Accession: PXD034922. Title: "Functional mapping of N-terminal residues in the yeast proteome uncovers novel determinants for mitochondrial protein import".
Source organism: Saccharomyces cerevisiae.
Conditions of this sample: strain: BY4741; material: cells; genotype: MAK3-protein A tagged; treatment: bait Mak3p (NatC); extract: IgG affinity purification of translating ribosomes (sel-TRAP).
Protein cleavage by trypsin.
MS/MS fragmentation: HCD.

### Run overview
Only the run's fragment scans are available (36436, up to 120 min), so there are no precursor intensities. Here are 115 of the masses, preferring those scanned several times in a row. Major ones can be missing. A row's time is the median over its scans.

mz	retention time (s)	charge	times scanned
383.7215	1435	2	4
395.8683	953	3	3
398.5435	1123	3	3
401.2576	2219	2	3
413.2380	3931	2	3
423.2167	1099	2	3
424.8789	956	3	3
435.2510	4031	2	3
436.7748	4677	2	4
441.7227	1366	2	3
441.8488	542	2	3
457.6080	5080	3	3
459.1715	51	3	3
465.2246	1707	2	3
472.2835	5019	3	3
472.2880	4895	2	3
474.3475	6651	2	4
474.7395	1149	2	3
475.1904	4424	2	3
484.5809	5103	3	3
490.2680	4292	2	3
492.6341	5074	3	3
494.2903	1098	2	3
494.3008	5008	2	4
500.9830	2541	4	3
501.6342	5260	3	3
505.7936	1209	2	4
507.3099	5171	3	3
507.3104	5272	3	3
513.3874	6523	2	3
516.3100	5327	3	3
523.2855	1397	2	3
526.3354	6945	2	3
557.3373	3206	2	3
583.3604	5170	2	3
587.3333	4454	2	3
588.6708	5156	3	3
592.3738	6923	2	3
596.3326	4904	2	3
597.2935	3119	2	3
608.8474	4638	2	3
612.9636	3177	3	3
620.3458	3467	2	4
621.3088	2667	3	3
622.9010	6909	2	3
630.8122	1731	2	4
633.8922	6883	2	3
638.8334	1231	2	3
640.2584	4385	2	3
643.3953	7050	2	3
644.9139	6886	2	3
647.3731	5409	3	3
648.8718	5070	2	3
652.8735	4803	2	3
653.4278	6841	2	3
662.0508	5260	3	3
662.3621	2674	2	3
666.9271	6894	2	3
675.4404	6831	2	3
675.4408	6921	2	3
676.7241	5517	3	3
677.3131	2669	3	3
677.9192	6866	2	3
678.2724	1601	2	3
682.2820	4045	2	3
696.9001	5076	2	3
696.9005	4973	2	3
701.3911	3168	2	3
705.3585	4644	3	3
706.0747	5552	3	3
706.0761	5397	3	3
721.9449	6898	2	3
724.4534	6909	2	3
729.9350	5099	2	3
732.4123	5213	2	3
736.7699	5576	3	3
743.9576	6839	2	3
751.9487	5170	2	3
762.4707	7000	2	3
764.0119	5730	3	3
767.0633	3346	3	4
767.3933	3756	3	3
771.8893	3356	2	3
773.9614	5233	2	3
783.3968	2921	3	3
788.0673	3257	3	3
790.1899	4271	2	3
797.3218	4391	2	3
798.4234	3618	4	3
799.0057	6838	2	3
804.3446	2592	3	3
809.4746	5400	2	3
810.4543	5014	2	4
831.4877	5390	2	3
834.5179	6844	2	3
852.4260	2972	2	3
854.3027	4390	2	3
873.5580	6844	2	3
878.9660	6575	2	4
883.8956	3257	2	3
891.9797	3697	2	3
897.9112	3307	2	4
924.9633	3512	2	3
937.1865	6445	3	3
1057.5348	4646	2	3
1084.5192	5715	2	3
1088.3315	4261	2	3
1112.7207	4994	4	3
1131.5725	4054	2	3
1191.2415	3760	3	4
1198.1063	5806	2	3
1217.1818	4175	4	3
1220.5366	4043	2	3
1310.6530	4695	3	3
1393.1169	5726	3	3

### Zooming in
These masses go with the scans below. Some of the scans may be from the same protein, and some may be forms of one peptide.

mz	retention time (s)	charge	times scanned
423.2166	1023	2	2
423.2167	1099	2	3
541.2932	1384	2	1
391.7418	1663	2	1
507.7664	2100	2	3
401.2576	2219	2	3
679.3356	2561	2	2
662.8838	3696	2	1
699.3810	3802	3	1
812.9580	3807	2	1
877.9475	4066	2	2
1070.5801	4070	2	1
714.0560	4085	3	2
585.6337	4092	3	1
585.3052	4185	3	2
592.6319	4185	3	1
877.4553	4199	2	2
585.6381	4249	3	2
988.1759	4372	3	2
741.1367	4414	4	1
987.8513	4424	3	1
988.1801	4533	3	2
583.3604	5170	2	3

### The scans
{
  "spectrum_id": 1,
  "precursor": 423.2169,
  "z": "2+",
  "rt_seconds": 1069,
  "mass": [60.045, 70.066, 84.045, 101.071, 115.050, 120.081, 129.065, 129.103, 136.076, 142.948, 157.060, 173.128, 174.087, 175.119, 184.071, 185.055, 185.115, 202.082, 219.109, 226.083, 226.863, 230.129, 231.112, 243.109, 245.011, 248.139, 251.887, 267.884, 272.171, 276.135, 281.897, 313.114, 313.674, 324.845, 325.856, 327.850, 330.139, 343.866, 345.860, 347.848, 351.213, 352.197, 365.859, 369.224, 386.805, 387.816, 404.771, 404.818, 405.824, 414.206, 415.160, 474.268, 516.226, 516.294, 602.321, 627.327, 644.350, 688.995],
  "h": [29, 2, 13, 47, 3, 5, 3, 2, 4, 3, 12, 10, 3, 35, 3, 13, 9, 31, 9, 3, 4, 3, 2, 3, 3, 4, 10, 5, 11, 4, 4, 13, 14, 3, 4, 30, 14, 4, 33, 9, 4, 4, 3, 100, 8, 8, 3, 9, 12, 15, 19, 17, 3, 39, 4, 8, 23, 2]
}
Matched peaks: 175.12 = y1 +R, 272.17 = y2 +P, 369.22 = y3 +P, 516.29 = y4 +F, 644.35 = y5 +Q, 202.08 = b2 +SN, 330.14 = b3 +Q, 351.21 = y3-H2O, 352.20 = y3-NH3, 627.33 = y5-NH3, 184.07 = b2-H2O, 185.06 = b2-NH3, 313.11 = b3-NH3, 60.05 = a1, 174.09 = a2, 243.11 = NQ internal, 248.14 = QF-CO internal, 276.14 = QF internal, 70.07 = Imm-P, 84.05 = Imm-Q-NH3, 101.07 = Imm-Q, 120.08 = Imm-F
What it could be:
1. SNQFPPR (99%)

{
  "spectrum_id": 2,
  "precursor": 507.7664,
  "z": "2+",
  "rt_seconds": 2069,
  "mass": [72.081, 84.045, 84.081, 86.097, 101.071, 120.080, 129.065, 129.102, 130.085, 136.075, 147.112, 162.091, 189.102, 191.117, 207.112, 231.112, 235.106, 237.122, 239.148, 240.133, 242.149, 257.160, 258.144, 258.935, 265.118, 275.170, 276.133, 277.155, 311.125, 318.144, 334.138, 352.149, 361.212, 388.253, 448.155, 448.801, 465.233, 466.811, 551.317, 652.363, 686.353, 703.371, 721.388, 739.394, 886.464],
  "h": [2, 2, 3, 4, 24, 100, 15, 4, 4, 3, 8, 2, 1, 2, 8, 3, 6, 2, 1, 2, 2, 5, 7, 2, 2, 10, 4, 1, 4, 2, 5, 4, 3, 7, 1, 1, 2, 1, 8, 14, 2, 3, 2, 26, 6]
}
Matched peaks: 147.11 = y1 +K, 275.17 = y2 +Q, 388.25 = y3 +I, 551.32 = y4 +Y, 652.36 = y5 +T, 739.39 = y6 +S, 886.46 = y7 +F, 129.07 = b2 +GA, 276.13 = b3 +F, 129.10 = y1-H2O, 130.09 = y1-NH3, 257.16 = y2-H2O, 258.14 = y2-NH3, 721.39 = y6-H2O, 101.07 = a2, 207.11 = FS-CO internal, 235.11 = FS internal, 237.12 = TY-CO internal, 242.15 = IQ internal, 265.12 = TY internal, 277.16 = YI internal, 334.14 = STY-H2O internal, 352.15 = STY internal, 465.23 = STYI internal, 84.05 = Imm-Q-NH3, 84.08 = Imm-K-NH3, 86.10 = Imm-L/I, 120.08 = Imm-F, 136.08 = Imm-Y
What it could be:
1. GAFSTYIQK (99%)

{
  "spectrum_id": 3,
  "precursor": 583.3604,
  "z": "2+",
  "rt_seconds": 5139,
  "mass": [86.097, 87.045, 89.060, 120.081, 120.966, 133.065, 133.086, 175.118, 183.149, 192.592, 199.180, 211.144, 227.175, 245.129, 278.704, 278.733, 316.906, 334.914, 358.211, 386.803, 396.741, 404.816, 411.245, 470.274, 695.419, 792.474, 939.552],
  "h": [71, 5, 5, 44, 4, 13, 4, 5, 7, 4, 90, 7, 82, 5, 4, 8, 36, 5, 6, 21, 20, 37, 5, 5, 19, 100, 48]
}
Matched peaks: 175.12 = y1 +R, 695.42 = y5, 792.47 = y6 +P, 396.74 = y6++, 939.55 = y7 +F, 470.27 = y7++, 227.18 = b2 +IL, 199.18 = a2, 183.15 = PL-CO internal, 211.14 = PL internal, 245.13 = FP internal, 358.21 = LFP internal, 86.10 = Imm-L/I, 120.08 = Imm-F
What it could be:
1. ILFPLFFIR (98%)

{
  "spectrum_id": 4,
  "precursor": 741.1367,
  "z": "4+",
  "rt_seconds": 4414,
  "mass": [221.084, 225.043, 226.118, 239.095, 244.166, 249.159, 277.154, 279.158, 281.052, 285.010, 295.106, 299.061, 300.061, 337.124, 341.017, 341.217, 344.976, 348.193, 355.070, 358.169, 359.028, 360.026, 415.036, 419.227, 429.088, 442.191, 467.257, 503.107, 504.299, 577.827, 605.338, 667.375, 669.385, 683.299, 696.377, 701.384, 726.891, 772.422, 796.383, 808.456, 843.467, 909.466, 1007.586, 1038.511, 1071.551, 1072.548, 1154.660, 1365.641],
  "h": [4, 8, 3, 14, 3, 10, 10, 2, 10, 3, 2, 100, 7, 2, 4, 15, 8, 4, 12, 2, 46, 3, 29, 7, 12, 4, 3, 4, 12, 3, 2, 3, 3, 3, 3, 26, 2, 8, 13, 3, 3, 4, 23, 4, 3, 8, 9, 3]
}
Matched peaks: 244.17 = y2 +PK, 341.22 = y3 +P, 1007.59 = y9, 504.30 = y9++, 1154.66 = y10 +F, 577.83 = y10++, 683.30 = b6, 796.38 = b7 +L, 909.47 = b8 +I, 1038.51 = b9 +E
What it could be:
1. TSHLDELIENANSVNGIFPQLQLSPPK (90%)

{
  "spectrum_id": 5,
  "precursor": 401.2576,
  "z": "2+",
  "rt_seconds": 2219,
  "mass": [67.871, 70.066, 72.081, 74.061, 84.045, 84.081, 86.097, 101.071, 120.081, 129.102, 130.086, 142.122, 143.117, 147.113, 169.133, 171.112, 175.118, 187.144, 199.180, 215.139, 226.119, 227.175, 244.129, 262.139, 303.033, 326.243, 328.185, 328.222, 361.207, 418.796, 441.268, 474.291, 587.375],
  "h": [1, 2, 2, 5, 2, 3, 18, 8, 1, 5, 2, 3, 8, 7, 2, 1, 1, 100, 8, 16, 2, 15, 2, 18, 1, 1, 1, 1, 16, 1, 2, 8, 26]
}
Matched peaks: 147.11 = y1 +K, 262.14 = y2 +D, 361.21 = y3 +V, 474.29 = y4 +L, 587.38 = y5 +L, 215.14 = b2 +TI, 328.22 = b3 +L, 129.10 = y1-H2O, 130.09 = y1-NH3, 244.13 = y2-H2O, 74.06 = a1, 187.14 = a2, 199.18 = IL-CO internal, 227.18 = IL internal, 326.24 = LLV internal, 328.19 = LVD internal, 441.27 = LLVD internal, 72.08 = Imm-V, 84.08 = Imm-K-NH3, 86.10 = Imm-L/I
What it could be:
1. TILLVDK (99%)

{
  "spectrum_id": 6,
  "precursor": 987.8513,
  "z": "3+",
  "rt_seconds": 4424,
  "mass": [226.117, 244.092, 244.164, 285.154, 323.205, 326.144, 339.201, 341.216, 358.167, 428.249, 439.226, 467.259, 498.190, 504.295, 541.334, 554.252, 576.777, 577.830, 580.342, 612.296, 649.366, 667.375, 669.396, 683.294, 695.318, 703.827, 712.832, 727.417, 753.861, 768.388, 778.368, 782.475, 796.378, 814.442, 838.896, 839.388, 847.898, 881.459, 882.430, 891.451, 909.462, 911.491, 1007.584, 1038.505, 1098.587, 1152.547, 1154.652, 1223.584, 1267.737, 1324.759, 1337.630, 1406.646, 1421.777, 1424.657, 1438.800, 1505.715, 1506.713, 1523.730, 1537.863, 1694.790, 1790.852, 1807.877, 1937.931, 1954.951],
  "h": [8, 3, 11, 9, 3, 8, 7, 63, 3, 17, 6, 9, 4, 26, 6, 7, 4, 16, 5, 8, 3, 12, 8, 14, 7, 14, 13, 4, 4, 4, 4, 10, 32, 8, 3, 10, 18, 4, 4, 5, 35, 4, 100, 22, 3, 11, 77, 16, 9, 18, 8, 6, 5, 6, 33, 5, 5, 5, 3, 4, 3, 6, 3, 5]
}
Same neutral mass as scan 4, at another charge and at about the same time. Recurring here: scan 4's b8, b9, y2, y3, y9, y9++, y10 and y10++.
Matched peaks: 244.16 = y2 +PK, 341.22 = y3 +P, 428.25 = y4 +S, 541.33 = y5 +L, 669.40 = y6 +Q, 782.48 = y7 +L, 1007.58 = y9 +PQ, 504.30 = y9++, 1154.65 = y10 +F, 577.83 = y10++, 1267.74 = y11 +I, 1324.76 = y12 +G, 1438.80 = y13 +N, 1537.86 = y14 +V, 326.14 = b3 +TSH, 439.23 = b4 +L, 554.25 = b5 +D, 683.29 = b6 +E, 796.38 = b7 +L, 909.46 = b8 +I, 1038.51 = b9 +E, 1152.55 = b10 +N, 576.78 = b10++, 1223.58 = b11 +A, 612.30 = b11++, 1337.63 = b12 +N, 1424.66 = b13 +S, 712.83 = b13++, 1523.73 = b14 +V, 1694.79 = b16 +NG, 847.90 = b16++, 1807.88 = b17 +I, 1954.95 = b18 +F, 323.21 = y3-H2O, 1421.78 = y13-NH3, 778.37 = b7-H2O, 891.45 = b8-H2O, 1406.65 = b13-H2O, 703.83 = b13-H2O++, 1505.72 = b14-H2O, 1506.71 = b14-NH3, 838.90 = b16-H2O++, 839.39 = b16-NH3++, 1790.85 = b17-NH3, 1937.93 = b18-NH3, 768.39 = a7, 226.12 = PQ internal, 244.09 = EN internal, 285.15 = NGI internal, 339.20 = PQL internal, 467.26 = PQLQ internal, 580.34 = PQLQL internal, 667.38 = PQLQLS internal
What it could be:
1. TSHLDELIENANSVNGIFPQLQLSPPK (99%)

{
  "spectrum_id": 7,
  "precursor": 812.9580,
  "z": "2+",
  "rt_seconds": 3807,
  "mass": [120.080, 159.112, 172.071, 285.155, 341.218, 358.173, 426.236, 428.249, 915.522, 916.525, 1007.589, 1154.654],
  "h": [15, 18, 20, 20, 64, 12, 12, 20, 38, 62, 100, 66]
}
Compared with scan 4, this peptide measures about 1336.62 Da lighter. Recurring here: scan 4's y3, y9 and y10.
Matched peaks: 341.22 = y3 +PPK, 428.25 = y4 +S, 1007.59 = y9, 1154.65 = y10 +F, 358.17 = b4, 159.11 = a2, 172.07 = NG internal, 285.16 = NGI internal, 426.24 = QLSP internal, 120.08 = Imm-F
What it could be:
1. SVNGIFPQLQLSPPK (90%)

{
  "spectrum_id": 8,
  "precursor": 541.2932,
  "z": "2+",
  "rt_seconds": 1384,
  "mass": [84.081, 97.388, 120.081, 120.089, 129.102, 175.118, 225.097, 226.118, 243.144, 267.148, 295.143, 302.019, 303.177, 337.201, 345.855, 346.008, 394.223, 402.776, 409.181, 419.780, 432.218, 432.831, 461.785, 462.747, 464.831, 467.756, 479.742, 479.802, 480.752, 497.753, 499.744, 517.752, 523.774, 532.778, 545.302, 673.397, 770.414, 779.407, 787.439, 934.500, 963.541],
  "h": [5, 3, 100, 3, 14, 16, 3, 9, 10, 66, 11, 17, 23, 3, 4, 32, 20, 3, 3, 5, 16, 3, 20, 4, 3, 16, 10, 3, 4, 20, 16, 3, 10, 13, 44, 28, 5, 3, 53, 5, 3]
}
Matched peaks: 175.12 = y1 +R, 303.18 = y2 +Q, 432.22 = y3 +E, 545.30 = y4 +L, 673.40 = y5 +K, 337.20 = y5++, 787.44 = y6 +N, 394.22 = y6++, 934.50 = y7 +F, 467.76 = y7++, 295.14 = b2 +FF, 409.18 = b3 +N, 779.41 = b6 +KLE, 770.41 = y6-NH3, 267.15 = a2, 532.78 = prec-NH3++, 243.14 = NK internal, 84.08 = Imm-K-NH3, 120.08 = Imm-F
What it could be:
1. FFNKLEQR (99%)

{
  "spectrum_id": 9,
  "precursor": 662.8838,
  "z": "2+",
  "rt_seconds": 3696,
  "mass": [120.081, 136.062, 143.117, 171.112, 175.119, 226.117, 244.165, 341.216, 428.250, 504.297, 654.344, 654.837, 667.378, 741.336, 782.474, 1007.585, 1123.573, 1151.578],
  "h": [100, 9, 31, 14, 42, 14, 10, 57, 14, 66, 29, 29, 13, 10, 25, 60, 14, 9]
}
Against scan 7, this peptide measures about 300.15 Da lighter. The peaks in common include that scan's y3, y4 and y9.
Matched peaks: 244.17 = y2 +PK, 341.22 = y3 +P, 428.25 = y4 +S, 782.47 = y7 +LQL, 1007.59 = y9 +PQ, 504.30 = y9++, 171.11 = b2 +GI, 143.12 = a2, 226.12 = PQ internal, 667.38 = PQLQLS internal, 120.08 = Imm-F
What it could be:
1. GIFPQLQLSPPK (99%)

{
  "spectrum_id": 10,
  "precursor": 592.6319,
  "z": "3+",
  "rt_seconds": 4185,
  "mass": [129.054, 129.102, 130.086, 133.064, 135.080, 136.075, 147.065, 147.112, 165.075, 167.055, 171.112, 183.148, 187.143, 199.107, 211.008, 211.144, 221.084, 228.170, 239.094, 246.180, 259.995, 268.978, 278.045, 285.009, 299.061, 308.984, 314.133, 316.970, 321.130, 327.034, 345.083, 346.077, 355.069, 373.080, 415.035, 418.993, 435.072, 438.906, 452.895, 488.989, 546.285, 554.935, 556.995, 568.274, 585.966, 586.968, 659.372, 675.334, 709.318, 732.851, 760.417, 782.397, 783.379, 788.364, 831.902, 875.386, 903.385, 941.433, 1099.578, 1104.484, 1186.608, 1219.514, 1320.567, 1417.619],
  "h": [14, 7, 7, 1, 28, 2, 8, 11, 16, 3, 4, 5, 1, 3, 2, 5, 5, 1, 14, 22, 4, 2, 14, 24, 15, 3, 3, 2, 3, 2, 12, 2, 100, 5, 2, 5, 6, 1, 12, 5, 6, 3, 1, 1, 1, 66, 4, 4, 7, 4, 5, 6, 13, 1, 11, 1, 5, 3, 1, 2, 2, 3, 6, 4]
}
Matched peaks: no assignments
What it could be: unidentified

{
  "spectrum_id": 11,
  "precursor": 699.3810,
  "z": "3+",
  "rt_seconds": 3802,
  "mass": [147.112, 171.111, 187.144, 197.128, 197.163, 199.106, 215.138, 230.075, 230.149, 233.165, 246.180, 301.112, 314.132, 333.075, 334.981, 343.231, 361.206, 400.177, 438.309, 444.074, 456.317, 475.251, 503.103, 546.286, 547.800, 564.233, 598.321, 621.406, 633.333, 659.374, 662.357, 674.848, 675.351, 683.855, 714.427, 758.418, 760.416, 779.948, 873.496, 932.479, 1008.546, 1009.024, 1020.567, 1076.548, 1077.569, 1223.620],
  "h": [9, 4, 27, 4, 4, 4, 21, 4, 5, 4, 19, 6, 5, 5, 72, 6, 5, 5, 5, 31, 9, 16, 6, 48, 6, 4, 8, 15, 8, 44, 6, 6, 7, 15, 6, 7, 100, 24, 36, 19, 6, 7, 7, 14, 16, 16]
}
Matched peaks: 147.11 = y1 +K, 246.18 = y2 +V, 361.21 = y3 +D, 475.25 = y4 +N, 546.29 = y5 +A, 659.37 = y6 +L, 760.42 = y7 +T, 873.50 = y8 +I, 1020.57 = y9 +F, 215.14 = b2 +IT, 343.23 = b3 +K, 456.32 = b4 +L, 1076.55 = b10, 1223.62 = b11 +F, 932.48 = y17-H2O++, 197.13 = b2-H2O, 438.31 = b4-H2O, 187.14 = a2, 171.11 = PT-CO internal, 199.11 = PT internal, 230.08 = ND internal, 230.15 = TK internal, 301.11 = AND internal, 314.13 = PTD internal, 400.18 = ANDV internal
What it could be:
1. ITKLPTDYSGFITLANDVK (99%)

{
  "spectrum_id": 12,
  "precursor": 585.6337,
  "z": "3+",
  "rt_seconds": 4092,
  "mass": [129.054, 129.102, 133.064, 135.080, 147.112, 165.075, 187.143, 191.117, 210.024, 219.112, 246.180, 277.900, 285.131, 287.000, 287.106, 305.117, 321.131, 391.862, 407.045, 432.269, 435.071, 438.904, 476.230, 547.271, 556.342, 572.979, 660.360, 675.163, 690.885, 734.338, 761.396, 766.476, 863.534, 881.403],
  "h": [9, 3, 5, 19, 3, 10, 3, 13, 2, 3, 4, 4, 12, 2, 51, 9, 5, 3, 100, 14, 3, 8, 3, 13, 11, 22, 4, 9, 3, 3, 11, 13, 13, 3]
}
Matched peaks: 147.11 = y1 +K, 246.18 = y2 +V, 476.23 = y4 +N[Deamidated]D, 547.27 = y5 +A, 660.36 = y6 +L, 761.40 = y7 +T, 734.34 = b7, 881.40 = b8 +F, 129.10 = y1-H2O
What it could be:
1. LPTDYSGFITLAN[Deamidated]DVK (85%)
2. none of these (15%)

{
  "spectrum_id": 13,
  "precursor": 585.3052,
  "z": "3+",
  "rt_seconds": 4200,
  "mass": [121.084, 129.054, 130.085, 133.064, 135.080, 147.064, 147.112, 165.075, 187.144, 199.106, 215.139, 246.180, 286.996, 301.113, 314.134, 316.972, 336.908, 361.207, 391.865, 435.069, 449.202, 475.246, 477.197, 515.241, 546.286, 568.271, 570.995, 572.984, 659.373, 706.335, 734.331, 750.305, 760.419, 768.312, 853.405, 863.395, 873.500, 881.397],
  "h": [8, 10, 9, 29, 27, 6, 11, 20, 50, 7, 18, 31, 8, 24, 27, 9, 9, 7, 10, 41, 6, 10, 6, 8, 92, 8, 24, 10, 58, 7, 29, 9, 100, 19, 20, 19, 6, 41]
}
Relative to scan 12, the neutral mass is about 0.99 Da lighter. Shared peaks include that scan's b7, b8, y1 and y2. Moved by the same mass: scan 12's y4 to 475.25, y5 to 546.29, y6 to 659.37, y7 to 760.42.
Matched peaks: 147.11 = y1 +K, 246.18 = y2 +V, 361.21 = y3 +D, 475.25 = y4 +N, 546.29 = y5 +A, 659.37 = y6 +L, 760.42 = y7 +T, 873.50 = y8 +I, 734.33 = b7, 881.40 = b8 +F, 130.09 = y1-NH3, 863.40 = b8-H2O, 706.34 = a7, 853.41 = a8, 187.14 = IT-CO internal, 199.11 = PT internal, 215.14 = IT internal, 301.11 = AND internal, 314.13 = PTD internal, 477.20 = PTDY internal
What it could be:
1. LPTDYSGFITLANDVK (98%)

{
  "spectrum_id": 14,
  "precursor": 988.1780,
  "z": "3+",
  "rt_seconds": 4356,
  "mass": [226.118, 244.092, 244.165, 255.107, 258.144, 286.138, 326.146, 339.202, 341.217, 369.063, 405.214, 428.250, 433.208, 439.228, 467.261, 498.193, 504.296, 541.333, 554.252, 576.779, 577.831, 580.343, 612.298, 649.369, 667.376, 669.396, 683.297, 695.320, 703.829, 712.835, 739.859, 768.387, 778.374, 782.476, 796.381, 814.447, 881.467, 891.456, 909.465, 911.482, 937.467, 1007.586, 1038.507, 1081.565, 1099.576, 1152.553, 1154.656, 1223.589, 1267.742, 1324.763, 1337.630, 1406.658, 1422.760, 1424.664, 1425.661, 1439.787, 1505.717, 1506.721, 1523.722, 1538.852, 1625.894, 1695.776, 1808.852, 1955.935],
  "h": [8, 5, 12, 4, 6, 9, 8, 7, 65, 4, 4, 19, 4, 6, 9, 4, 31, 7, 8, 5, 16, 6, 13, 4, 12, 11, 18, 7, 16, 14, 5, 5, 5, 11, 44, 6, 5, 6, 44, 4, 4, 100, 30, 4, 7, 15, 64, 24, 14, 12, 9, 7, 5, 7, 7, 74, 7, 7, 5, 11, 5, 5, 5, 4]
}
Against scan 6, the neutral mass is about 0.98 Da heavier. The peaks in common include scan 6's y6, y7, y9, y9++, y10, y10++, y11 and y12. Moved by the same mass: scan 6's b16 to 1695.78, b17 to 1808.85, b18 to 1955.94, y13 to 1439.79, y14 to 1538.85.
Matched peaks: 244.17 = y2 +PK, 341.22 = y3 +P, 428.25 = y4 +S, 541.33 = y5 +L, 669.40 = y6 +Q, 782.48 = y7 +L, 1007.59 = y9 +PQ, 504.30 = y9++, 1154.66 = y10 +F, 577.83 = y10++, 1267.74 = y11 +I, 1324.76 = y12 +G, 1439.79 = y13 +N[Deamidated], 1538.85 = y14 +V, 1625.89 = y15 +S, 326.15 = b3 +TSH, 439.23 = b4 +L, 554.25 = b5 +D, 683.30 = b6 +E, 796.38 = b7 +L, 909.47 = b8 +I, 1038.51 = b9 +E, 1152.55 = b10 +N, 576.78 = b10++, 1223.59 = b11 +A, 612.30 = b11++, 1337.63 = b12 +N, 1424.66 = b13 +S, 712.84 = b13++, 1523.72 = b14 +V, 1695.78 = b16 +N[Deamidated]G, 1808.85 = b17 +I, 1955.94 = b18 +F, 1422.76 = y13-NH3, 778.37 = b7-H2O, 891.46 = b8-H2O, 1406.66 = b13-H2O, 703.83 = b13-H2O++, 1505.72 = b14-H2O, 768.39 = a7, 881.47 = a8, 226.12 = PQ internal, 244.09 = EN internal, 286.14 = N[Deamidated]GI internal, 339.20 = PQL internal, 433.21 = N[Deamidated]GIF internal, 467.26 = PQLQ internal, 580.34 = PQLQL internal, 667.38 = PQLQLS internal, 1425.66 = b13 iso1, 1506.72 = b14-H2O iso1
What it could be:
1. TSHLDELIENANSVN[Deamidated]GIFPQLQLSPPK (99%)

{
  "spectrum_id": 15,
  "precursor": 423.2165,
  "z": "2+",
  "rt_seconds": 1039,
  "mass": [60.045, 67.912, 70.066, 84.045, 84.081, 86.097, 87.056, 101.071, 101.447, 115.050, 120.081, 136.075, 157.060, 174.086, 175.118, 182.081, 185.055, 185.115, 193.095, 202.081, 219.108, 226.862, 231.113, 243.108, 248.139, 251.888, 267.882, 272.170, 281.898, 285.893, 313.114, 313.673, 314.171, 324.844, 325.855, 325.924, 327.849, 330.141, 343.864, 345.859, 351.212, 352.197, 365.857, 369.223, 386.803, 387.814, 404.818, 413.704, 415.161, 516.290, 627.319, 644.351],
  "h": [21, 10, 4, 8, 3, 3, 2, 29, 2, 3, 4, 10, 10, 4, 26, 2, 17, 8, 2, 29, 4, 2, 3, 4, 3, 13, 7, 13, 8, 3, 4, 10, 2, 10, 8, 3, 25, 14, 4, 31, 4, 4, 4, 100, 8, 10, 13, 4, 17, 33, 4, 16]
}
The same precursor as scan 1. Shared peaks include that scan's b2, b3, y1, y2, y3, y4 and y5.
Matched peaks: 175.12 = y1 +R, 272.17 = y2 +P, 369.22 = y3 +P, 516.29 = y4 +F, 644.35 = y5 +Q, 202.08 = b2 +SN, 330.14 = b3 +Q, 351.21 = y3-H2O, 352.20 = y3-NH3, 627.32 = y5-NH3, 185.06 = b2-NH3, 313.11 = b3-NH3, 60.05 = a1, 174.09 = a2, 243.11 = NQ internal, 70.07 = Imm-P, 84.05 = Imm-Q-NH3, 87.06 = Imm-N, 101.07 = Imm-Q, 120.08 = Imm-F
What it could be:
1. SNQFPPR (99%)

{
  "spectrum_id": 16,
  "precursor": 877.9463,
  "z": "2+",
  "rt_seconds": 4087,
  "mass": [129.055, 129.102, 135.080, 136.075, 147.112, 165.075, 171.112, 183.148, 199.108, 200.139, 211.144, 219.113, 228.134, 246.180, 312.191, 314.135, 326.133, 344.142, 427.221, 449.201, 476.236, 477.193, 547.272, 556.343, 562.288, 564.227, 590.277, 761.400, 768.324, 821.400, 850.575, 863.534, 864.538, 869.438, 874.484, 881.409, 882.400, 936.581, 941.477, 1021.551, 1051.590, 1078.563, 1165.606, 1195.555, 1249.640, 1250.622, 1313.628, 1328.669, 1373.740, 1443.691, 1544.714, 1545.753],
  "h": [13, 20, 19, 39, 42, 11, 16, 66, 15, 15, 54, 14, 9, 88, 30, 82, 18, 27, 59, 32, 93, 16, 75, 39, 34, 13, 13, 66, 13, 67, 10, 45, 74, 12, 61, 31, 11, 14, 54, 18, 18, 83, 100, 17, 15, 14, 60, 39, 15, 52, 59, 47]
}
The same neutral mass as scan 12, at another charge and at about the same time. The peaks in common include that scan's b8, y1, y2, y4, y5 and y7.
Matched peaks: 147.11 = y1 +K, 246.18 = y2 +V, 476.24 = y4 +N[Deamidated]D, 547.27 = y5 +A, 761.40 = y7 +TL, 874.48 = y8 +I, 1021.55 = y9 +F, 1078.56 = y10 +G, 1165.61 = y11 +S, 1328.67 = y12 +Y, 1443.69 = y13 +D, 821.40 = y15++ +PT, 211.14 = b2 +LP, 312.19 = b3 +T, 427.22 = b4 +D, 590.28 = b5 +Y, 881.41 = b8 +SGF, 129.10 = y1-H2O, 183.15 = a2, 562.29 = a5, 869.44 = prec-NH3++, 171.11 = PT-CO internal, 199.11 = PT internal, 314.14 = PTD internal, 477.19 = PTDY internal, 564.23 = PTDYS internal, 136.08 = Imm-Y
What it could be:
1. LPTDYSGFITLAN[Deamidated]DVK (95%)

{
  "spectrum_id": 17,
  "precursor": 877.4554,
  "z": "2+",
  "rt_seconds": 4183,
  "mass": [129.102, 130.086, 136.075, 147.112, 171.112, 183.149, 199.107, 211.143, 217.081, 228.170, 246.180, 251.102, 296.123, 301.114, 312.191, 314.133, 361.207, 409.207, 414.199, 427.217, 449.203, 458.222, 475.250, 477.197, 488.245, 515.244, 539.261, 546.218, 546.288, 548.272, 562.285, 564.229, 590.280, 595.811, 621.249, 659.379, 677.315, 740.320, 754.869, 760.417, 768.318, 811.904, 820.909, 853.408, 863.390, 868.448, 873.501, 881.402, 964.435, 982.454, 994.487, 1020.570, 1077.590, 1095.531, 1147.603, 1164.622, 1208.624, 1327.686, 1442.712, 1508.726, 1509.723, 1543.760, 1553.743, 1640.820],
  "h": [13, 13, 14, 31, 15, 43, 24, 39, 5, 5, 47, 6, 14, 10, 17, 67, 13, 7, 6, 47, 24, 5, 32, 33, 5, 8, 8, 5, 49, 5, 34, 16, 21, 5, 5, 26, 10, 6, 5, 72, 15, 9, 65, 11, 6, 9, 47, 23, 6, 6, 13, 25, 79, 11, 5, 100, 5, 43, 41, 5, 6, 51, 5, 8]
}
Same neutral mass as scan 13, at another charge and at about the same time. Shared peaks include that scan's b8, y1, y2, y3, y4, y5, y7 and y8.
Matched peaks: 147.11 = y1 +K, 246.18 = y2 +V, 361.21 = y3 +D, 475.25 = y4 +N, 546.29 = y5 +A, 760.42 = y7 +TL, 873.50 = y8 +I, 1020.57 = y9 +F, 1077.59 = y10 +G, 1164.62 = y11 +S, 1327.69 = y12 +Y, 1442.71 = y13 +D, 1543.76 = y14 +T, 1640.82 = y15 +P, 820.91 = y15++, 211.14 = b2 +LP, 312.19 = b3 +T, 427.22 = b4 +D, 590.28 = b5 +Y, 677.32 = b6 +S, 881.40 = b8 +GF, 994.49 = b9 +I, 1095.53 = b10 +T, 1208.62 = b11 +L, 1508.73 = b14 +AND, 129.10 = y1-H2O, 130.09 = y1-NH3, 228.17 = y2-H2O, 458.22 = y4-NH3, 1147.60 = y11-NH3, 811.90 = y15-H2O++, 409.21 = b4-H2O, 863.39 = b8-H2O, 183.15 = a2, 562.29 = a5, 853.41 = a8, 868.45 = prec-H2O++, 171.11 = PT-CO internal, 199.11 = PT internal, 217.08 = TD internal, 251.10 = YS internal, 296.12 = PTD-H2O internal, 301.11 = AND internal, 314.13 = PTD internal, 414.20 = LAND internal, 477.20 = PTDY internal, 564.23 = PTDYS internal, 621.25 = PTDYSG internal, 136.08 = Imm-Y, 1509.72 = b14 iso1
What it could be:
1. LPTDYSGFITLANDVK (99%)

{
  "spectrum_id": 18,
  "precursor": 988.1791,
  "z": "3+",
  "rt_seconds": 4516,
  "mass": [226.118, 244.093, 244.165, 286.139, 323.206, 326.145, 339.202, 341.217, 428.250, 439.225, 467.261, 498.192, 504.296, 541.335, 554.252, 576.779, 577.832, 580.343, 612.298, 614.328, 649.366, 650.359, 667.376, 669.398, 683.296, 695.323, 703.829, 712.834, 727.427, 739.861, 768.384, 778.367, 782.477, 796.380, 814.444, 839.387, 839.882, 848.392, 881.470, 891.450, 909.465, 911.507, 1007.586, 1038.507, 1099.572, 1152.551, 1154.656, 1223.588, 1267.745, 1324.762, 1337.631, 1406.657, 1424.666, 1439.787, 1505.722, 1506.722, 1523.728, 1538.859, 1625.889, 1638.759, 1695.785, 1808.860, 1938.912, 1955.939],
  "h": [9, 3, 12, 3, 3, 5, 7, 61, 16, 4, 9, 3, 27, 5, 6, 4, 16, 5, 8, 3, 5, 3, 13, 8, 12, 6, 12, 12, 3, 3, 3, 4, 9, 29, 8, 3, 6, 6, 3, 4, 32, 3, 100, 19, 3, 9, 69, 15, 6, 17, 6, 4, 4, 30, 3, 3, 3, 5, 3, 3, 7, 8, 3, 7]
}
Same precursor as scan 14, but 3 min later. Recurring here: scan 14's y9++, y10, y10++, y11, y12, y13, y14 and y15.
Matched peaks: 244.17 = y2 +PK, 341.22 = y3 +P, 428.25 = y4 +S, 541.34 = y5 +L, 669.40 = y6 +Q, 782.48 = y7 +L, 1007.59 = y9 +PQ, 504.30 = y9++, 1154.66 = y10 +F, 577.83 = y10++, 1267.75 = y11 +I, 1324.76 = y12 +G, 1439.79 = y13 +N[Deamidated], 1538.86 = y14 +V, 1625.89 = y15 +S, 326.15 = b3 +TSH, 439.23 = b4 +L, 554.25 = b5 +D, 683.30 = b6 +E, 796.38 = b7 +L, 909.47 = b8 +I, 1038.51 = b9 +E, 1152.55 = b10 +N, 576.78 = b10++, 1223.59 = b11 +A, 612.30 = b11++, 1337.63 = b12 +N, 1424.67 = b13 +S, 712.83 = b13++, 1523.73 = b14 +V, 1638.76 = b15 +N[Deamidated], 1695.79 = b16 +G, 848.39 = b16++, 1808.86 = b17 +I, 1955.94 = b18 +F, 323.21 = y3-H2O, 778.37 = b7-H2O, 891.45 = b8-H2O, 1406.66 = b13-H2O, 703.83 = b13-H2O++, 1505.72 = b14-H2O, 839.39 = b16-H2O++, 839.88 = b16-NH3++, 1938.91 = b18-NH3, 768.38 = a7, 881.47 = a8, 226.12 = PQ internal, 244.09 = EN internal, 286.14 = N[Deamidated]GI internal, 339.20 = PQL internal, 467.26 = PQLQ internal, 580.34 = PQLQL internal, 667.38 = PQLQLS internal, 1506.72 = b14-H2O iso1
What it could be:
1. TSHLDELIENANSVN[Deamidated]GIFPQLQLSPPK (99%)

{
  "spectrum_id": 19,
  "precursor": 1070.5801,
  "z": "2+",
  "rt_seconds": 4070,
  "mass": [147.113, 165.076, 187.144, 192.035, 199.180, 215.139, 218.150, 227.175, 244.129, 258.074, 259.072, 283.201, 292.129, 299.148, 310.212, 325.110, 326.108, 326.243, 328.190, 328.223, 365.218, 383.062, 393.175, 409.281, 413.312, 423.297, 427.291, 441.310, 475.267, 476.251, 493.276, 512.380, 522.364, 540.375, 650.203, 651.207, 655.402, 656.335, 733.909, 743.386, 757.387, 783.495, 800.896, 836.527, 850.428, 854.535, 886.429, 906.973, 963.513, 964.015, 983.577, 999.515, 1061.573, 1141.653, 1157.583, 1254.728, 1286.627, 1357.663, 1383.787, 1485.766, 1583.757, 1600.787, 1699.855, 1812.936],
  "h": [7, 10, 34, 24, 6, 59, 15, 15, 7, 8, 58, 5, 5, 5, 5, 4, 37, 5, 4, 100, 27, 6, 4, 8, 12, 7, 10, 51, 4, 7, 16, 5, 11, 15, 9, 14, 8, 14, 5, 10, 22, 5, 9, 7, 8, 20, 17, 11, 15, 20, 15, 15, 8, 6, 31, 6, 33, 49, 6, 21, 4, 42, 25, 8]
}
Compared with scan 5, the neutral mass is about 1338.64 Da heavier. The peaks in common include that scan's b2, b3 and y1. Moved by the same mass: scan 5's y2 to 1600.79 (y14 here), y3 to 1699.86 (y15 here), y4 to 1812.94 (y16 here).
Matched peaks: 147.11 = y1 +K, 218.15 = y2 +A, 365.22 = y3 +F, 493.28 = y4 +Q, 656.34 = y5 +Y, 757.39 = y6 +T, 886.43 = y7 +E, 999.52 = y8 +L, 1157.58 = y10 +SA, 1286.63 = y11 +E, 1357.66 = y12 +A, 1485.77 = y13 +K, 743.39 = y13++, 1600.79 = y14 +D, 800.90 = y14++, 1699.86 = y15 +V, 850.43 = y15++, 1812.94 = y16 +L, 906.97 = y16++, 963.51 = y17++ +L, 215.14 = b2 +TI, 328.22 = b3 +L, 441.31 = b4 +L, 540.38 = b5 +V, 655.40 = b6 +D, 783.50 = b7 +K, 854.54 = b8 +A, 983.58 = b9 +E, 1141.65 = b11 +SA, 1254.73 = b12 +L, 475.27 = y4-H2O, 476.25 = y4-NH3, 1583.76 = y14-NH3, 310.21 = b3-H2O, 423.30 = b4-H2O, 522.36 = b5-H2O, 836.53 = b8-H2O, 733.91 = b14-H2O++, 187.14 = a2, 413.31 = a4, 512.38 = a5, 1061.57 = prec-H2O++, 199.18 = IL-CO internal, 227.18 = IL internal, 244.13 = DK internal, 292.13 = YQ internal, 326.24 = LLV internal, 393.18 = TYQ internal, 964.02 = y17++ iso1
What it could be:
1. TILLVDKAESALETYQFAK (99%)

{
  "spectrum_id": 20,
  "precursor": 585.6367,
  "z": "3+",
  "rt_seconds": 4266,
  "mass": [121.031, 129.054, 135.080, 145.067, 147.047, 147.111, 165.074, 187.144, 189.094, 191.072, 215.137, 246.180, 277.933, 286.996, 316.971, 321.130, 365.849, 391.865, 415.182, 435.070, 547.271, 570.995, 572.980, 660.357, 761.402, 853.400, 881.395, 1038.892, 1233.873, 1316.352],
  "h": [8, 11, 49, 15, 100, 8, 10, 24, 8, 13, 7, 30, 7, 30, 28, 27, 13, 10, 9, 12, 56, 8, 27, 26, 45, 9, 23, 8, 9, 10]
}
The same precursor as scan 12, but 3 min later. Shared peaks include scan 12's b8, y1, y2, y5, y6 and y7.
Matched peaks: 147.11 = y1 +K, 246.18 = y2 +V, 547.27 = y5 +AN[Deamidated]D, 660.36 = y6 +L, 761.40 = y7 +T, 881.40 = b8, 853.40 = a8, 415.18 = LAN[Deamidated]D internal
What it could be:
1. LPTDYSGFITLAN[Deamidated]DVK (85%)
2. none of these (15%)

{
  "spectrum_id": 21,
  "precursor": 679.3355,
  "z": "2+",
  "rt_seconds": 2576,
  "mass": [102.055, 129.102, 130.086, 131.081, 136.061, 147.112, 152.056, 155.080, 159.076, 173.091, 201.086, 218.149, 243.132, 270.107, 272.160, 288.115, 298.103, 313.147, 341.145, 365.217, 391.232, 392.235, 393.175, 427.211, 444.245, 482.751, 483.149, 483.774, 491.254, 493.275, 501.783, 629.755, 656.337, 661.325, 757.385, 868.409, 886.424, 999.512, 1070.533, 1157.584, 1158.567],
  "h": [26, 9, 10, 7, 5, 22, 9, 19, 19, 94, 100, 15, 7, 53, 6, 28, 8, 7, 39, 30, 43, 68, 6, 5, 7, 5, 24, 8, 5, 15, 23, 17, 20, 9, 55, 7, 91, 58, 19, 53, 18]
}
Relative to scan 19, this peptide measures about 782.49 Da lighter. Shared peaks include scan 19's y2, y3, y4, y5, y6, y7, y8 and y10. Shifted by that mass: that scan's b9 to 201.09 (b2 here).
Matched peaks: 147.11 = y1 +K, 218.15 = y2 +A, 365.22 = y3 +F, 493.28 = y4 +Q, 656.34 = y5 +Y, 757.39 = y6 +T, 886.42 = y7 +E, 999.51 = y8 +L, 1157.58 = y10 +SA, 201.09 = b2 +AE, 288.12 = b3 +S, 129.10 = y1-H2O, 130.09 = y1-NH3, 868.41 = y7-H2O, 491.25 = y8-H2O++, 270.11 = b3-H2O, 341.15 = b4-H2O, 173.09 = a2, 131.08 = SA-CO internal, 159.08 = SA internal, 243.13 = LE internal, 272.16 = SAL internal, 393.18 = TYQ internal, 102.06 = Imm-E
What it could be:
1. AESALETYQFAK (99%)

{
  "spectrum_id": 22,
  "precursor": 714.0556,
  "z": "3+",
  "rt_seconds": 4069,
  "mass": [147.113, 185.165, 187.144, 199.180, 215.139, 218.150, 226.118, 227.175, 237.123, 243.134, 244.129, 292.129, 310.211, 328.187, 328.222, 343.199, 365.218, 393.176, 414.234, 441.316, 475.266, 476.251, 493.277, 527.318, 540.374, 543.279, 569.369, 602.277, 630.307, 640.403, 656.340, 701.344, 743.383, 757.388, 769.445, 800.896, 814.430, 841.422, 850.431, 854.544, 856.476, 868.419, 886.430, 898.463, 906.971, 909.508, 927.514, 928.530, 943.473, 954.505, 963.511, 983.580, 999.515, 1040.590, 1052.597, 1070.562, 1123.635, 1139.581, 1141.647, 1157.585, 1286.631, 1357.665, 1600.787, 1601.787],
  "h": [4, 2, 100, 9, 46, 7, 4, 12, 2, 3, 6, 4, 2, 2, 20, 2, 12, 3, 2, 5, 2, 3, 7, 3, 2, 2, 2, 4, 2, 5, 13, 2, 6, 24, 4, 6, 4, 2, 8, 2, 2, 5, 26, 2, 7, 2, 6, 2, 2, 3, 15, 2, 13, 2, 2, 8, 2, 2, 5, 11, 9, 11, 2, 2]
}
Same neutral mass as scan 19, at another charge and at about the same time. Shared peaks include that scan's y11, y12, y13++, y14, y14++, y15++, y16++ and y17++.
Matched peaks: 147.11 = y1 +K, 218.15 = y2 +A, 365.22 = y3 +F, 493.28 = y4 +Q, 656.34 = y5 +Y, 757.39 = y6 +T, 886.43 = y7 +E, 999.52 = y8 +L, 1157.59 = y10 +SA, 1286.63 = y11 +E, 1357.67 = y12 +A, 743.38 = y13++ +K, 1600.79 = y14 +D, 800.90 = y14++, 850.43 = y15++ +V, 906.97 = y16++ +L, 963.51 = y17++ +L, 215.14 = b2 +TI, 328.22 = b3 +L, 540.37 = b5 +LV, 983.58 = b9, 1141.65 = b11 +SA, 475.27 = y4-H2O, 476.25 = y4-NH3, 868.42 = y7-H2O, 1139.58 = y10-H2O, 841.42 = y15-H2O++, 898.46 = y16-NH3++, 954.51 = y17-H2O++, 310.21 = b3-H2O, 1052.60 = b10-H2O, 1123.64 = b11-H2O, 187.14 = a2, 199.18 = IL-CO internal, 227.18 = IL internal, 243.13 = LE internal, 244.13 = DK internal, 292.13 = YQ internal, 328.19 = LVD internal, 343.20 = VDK internal, 393.18 = TYQ internal, 414.23 = VDKA internal, 1601.79 = y14 iso1
What it could be:
1. TILLVDKAESALETYQFAK (99%)

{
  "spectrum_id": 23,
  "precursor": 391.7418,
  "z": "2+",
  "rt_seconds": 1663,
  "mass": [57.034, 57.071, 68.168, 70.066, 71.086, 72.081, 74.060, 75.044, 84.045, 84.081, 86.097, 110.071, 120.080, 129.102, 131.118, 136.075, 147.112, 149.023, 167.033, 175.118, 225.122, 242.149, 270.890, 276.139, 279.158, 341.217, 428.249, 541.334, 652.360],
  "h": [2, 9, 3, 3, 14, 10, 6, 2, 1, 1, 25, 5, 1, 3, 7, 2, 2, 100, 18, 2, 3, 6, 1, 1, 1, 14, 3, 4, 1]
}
Against scan 6, this peptide measures about 2179.06 Da lighter. Shared peaks include scan 6's y3, y4 and y5.
Matched peaks: 147.11 = y1 +K, 341.22 = y3 +PP, 428.25 = y4 +S, 541.33 = y5 +L, 242.15 = b2 +LQ, 129.10 = y1-H2O, 652.36 = y6-NH3, 225.12 = b2-NH3, 70.07 = Imm-P, 84.05 = Imm-Q-NH3, 84.08 = Imm-K-NH3, 86.10 = Imm-L/I
What it could be:
1. LQLSPPK (98%)

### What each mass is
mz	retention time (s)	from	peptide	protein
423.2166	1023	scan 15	SNQFPPR	MAK10
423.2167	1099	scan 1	SNQFPPR	MAK10
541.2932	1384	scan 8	FFNKLEQR	MAK10
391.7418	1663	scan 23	LQLSPPK	MAK10
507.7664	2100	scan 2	GAFSTYIQK	MAK10
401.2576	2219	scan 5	TILLVDK	MAK10
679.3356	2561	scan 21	AESALETYQFAK	MAK10
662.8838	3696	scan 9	GIFPQLQLSPPK	MAK10
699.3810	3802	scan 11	ITKLPTDYSGFITLANDVK	MAK10
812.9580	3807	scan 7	SVNGIFPQLQLSPPK	MAK10
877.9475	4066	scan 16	LPTDYSGFITLAN[Deamidated]DVK	MAK10
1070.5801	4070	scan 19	TILLVDKAESALETYQFAK	MAK10
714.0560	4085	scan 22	TILLVDKAESALETYQFAK	MAK10
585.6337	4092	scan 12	LPTDYSGFITLAN[Deamidated]DVK	MAK10
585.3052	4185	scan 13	LPTDYSGFITLANDVK	MAK10
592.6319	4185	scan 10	unknown	-
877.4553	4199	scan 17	LPTDYSGFITLANDVK	MAK10
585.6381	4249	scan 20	LPTDYSGFITLAN[Deamidated]DVK	MAK10
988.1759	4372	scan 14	TSHLDELIENANSVN[Deamidated]GIFPQLQLSPPK	MAK10
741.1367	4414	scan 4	TSHLDELIENANSVNGIFPQLQLSPPK	MAK10
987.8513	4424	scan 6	TSHLDELIENANSVNGIFPQLQLSPPK	MAK10
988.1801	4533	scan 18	TSHLDELIENANSVN[Deamidated]GIFPQLQLSPPK	MAK10
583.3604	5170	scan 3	ILFPLFFIR	MAK10

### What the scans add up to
- Scans 1, 2, 3, 4, 5, 6, 7, 8, 9, 11, 12, 13, 14, 15, 16, 17, 18, 19, 20, 21, 22 and 23: 13 peptides of N-alpha-acetyltransferase 35, NatC auxiliary subunit (MAK10, Q02197). These scans cover residues 242-277, 280-286, 288-333 and 339-347 of its 733 residues.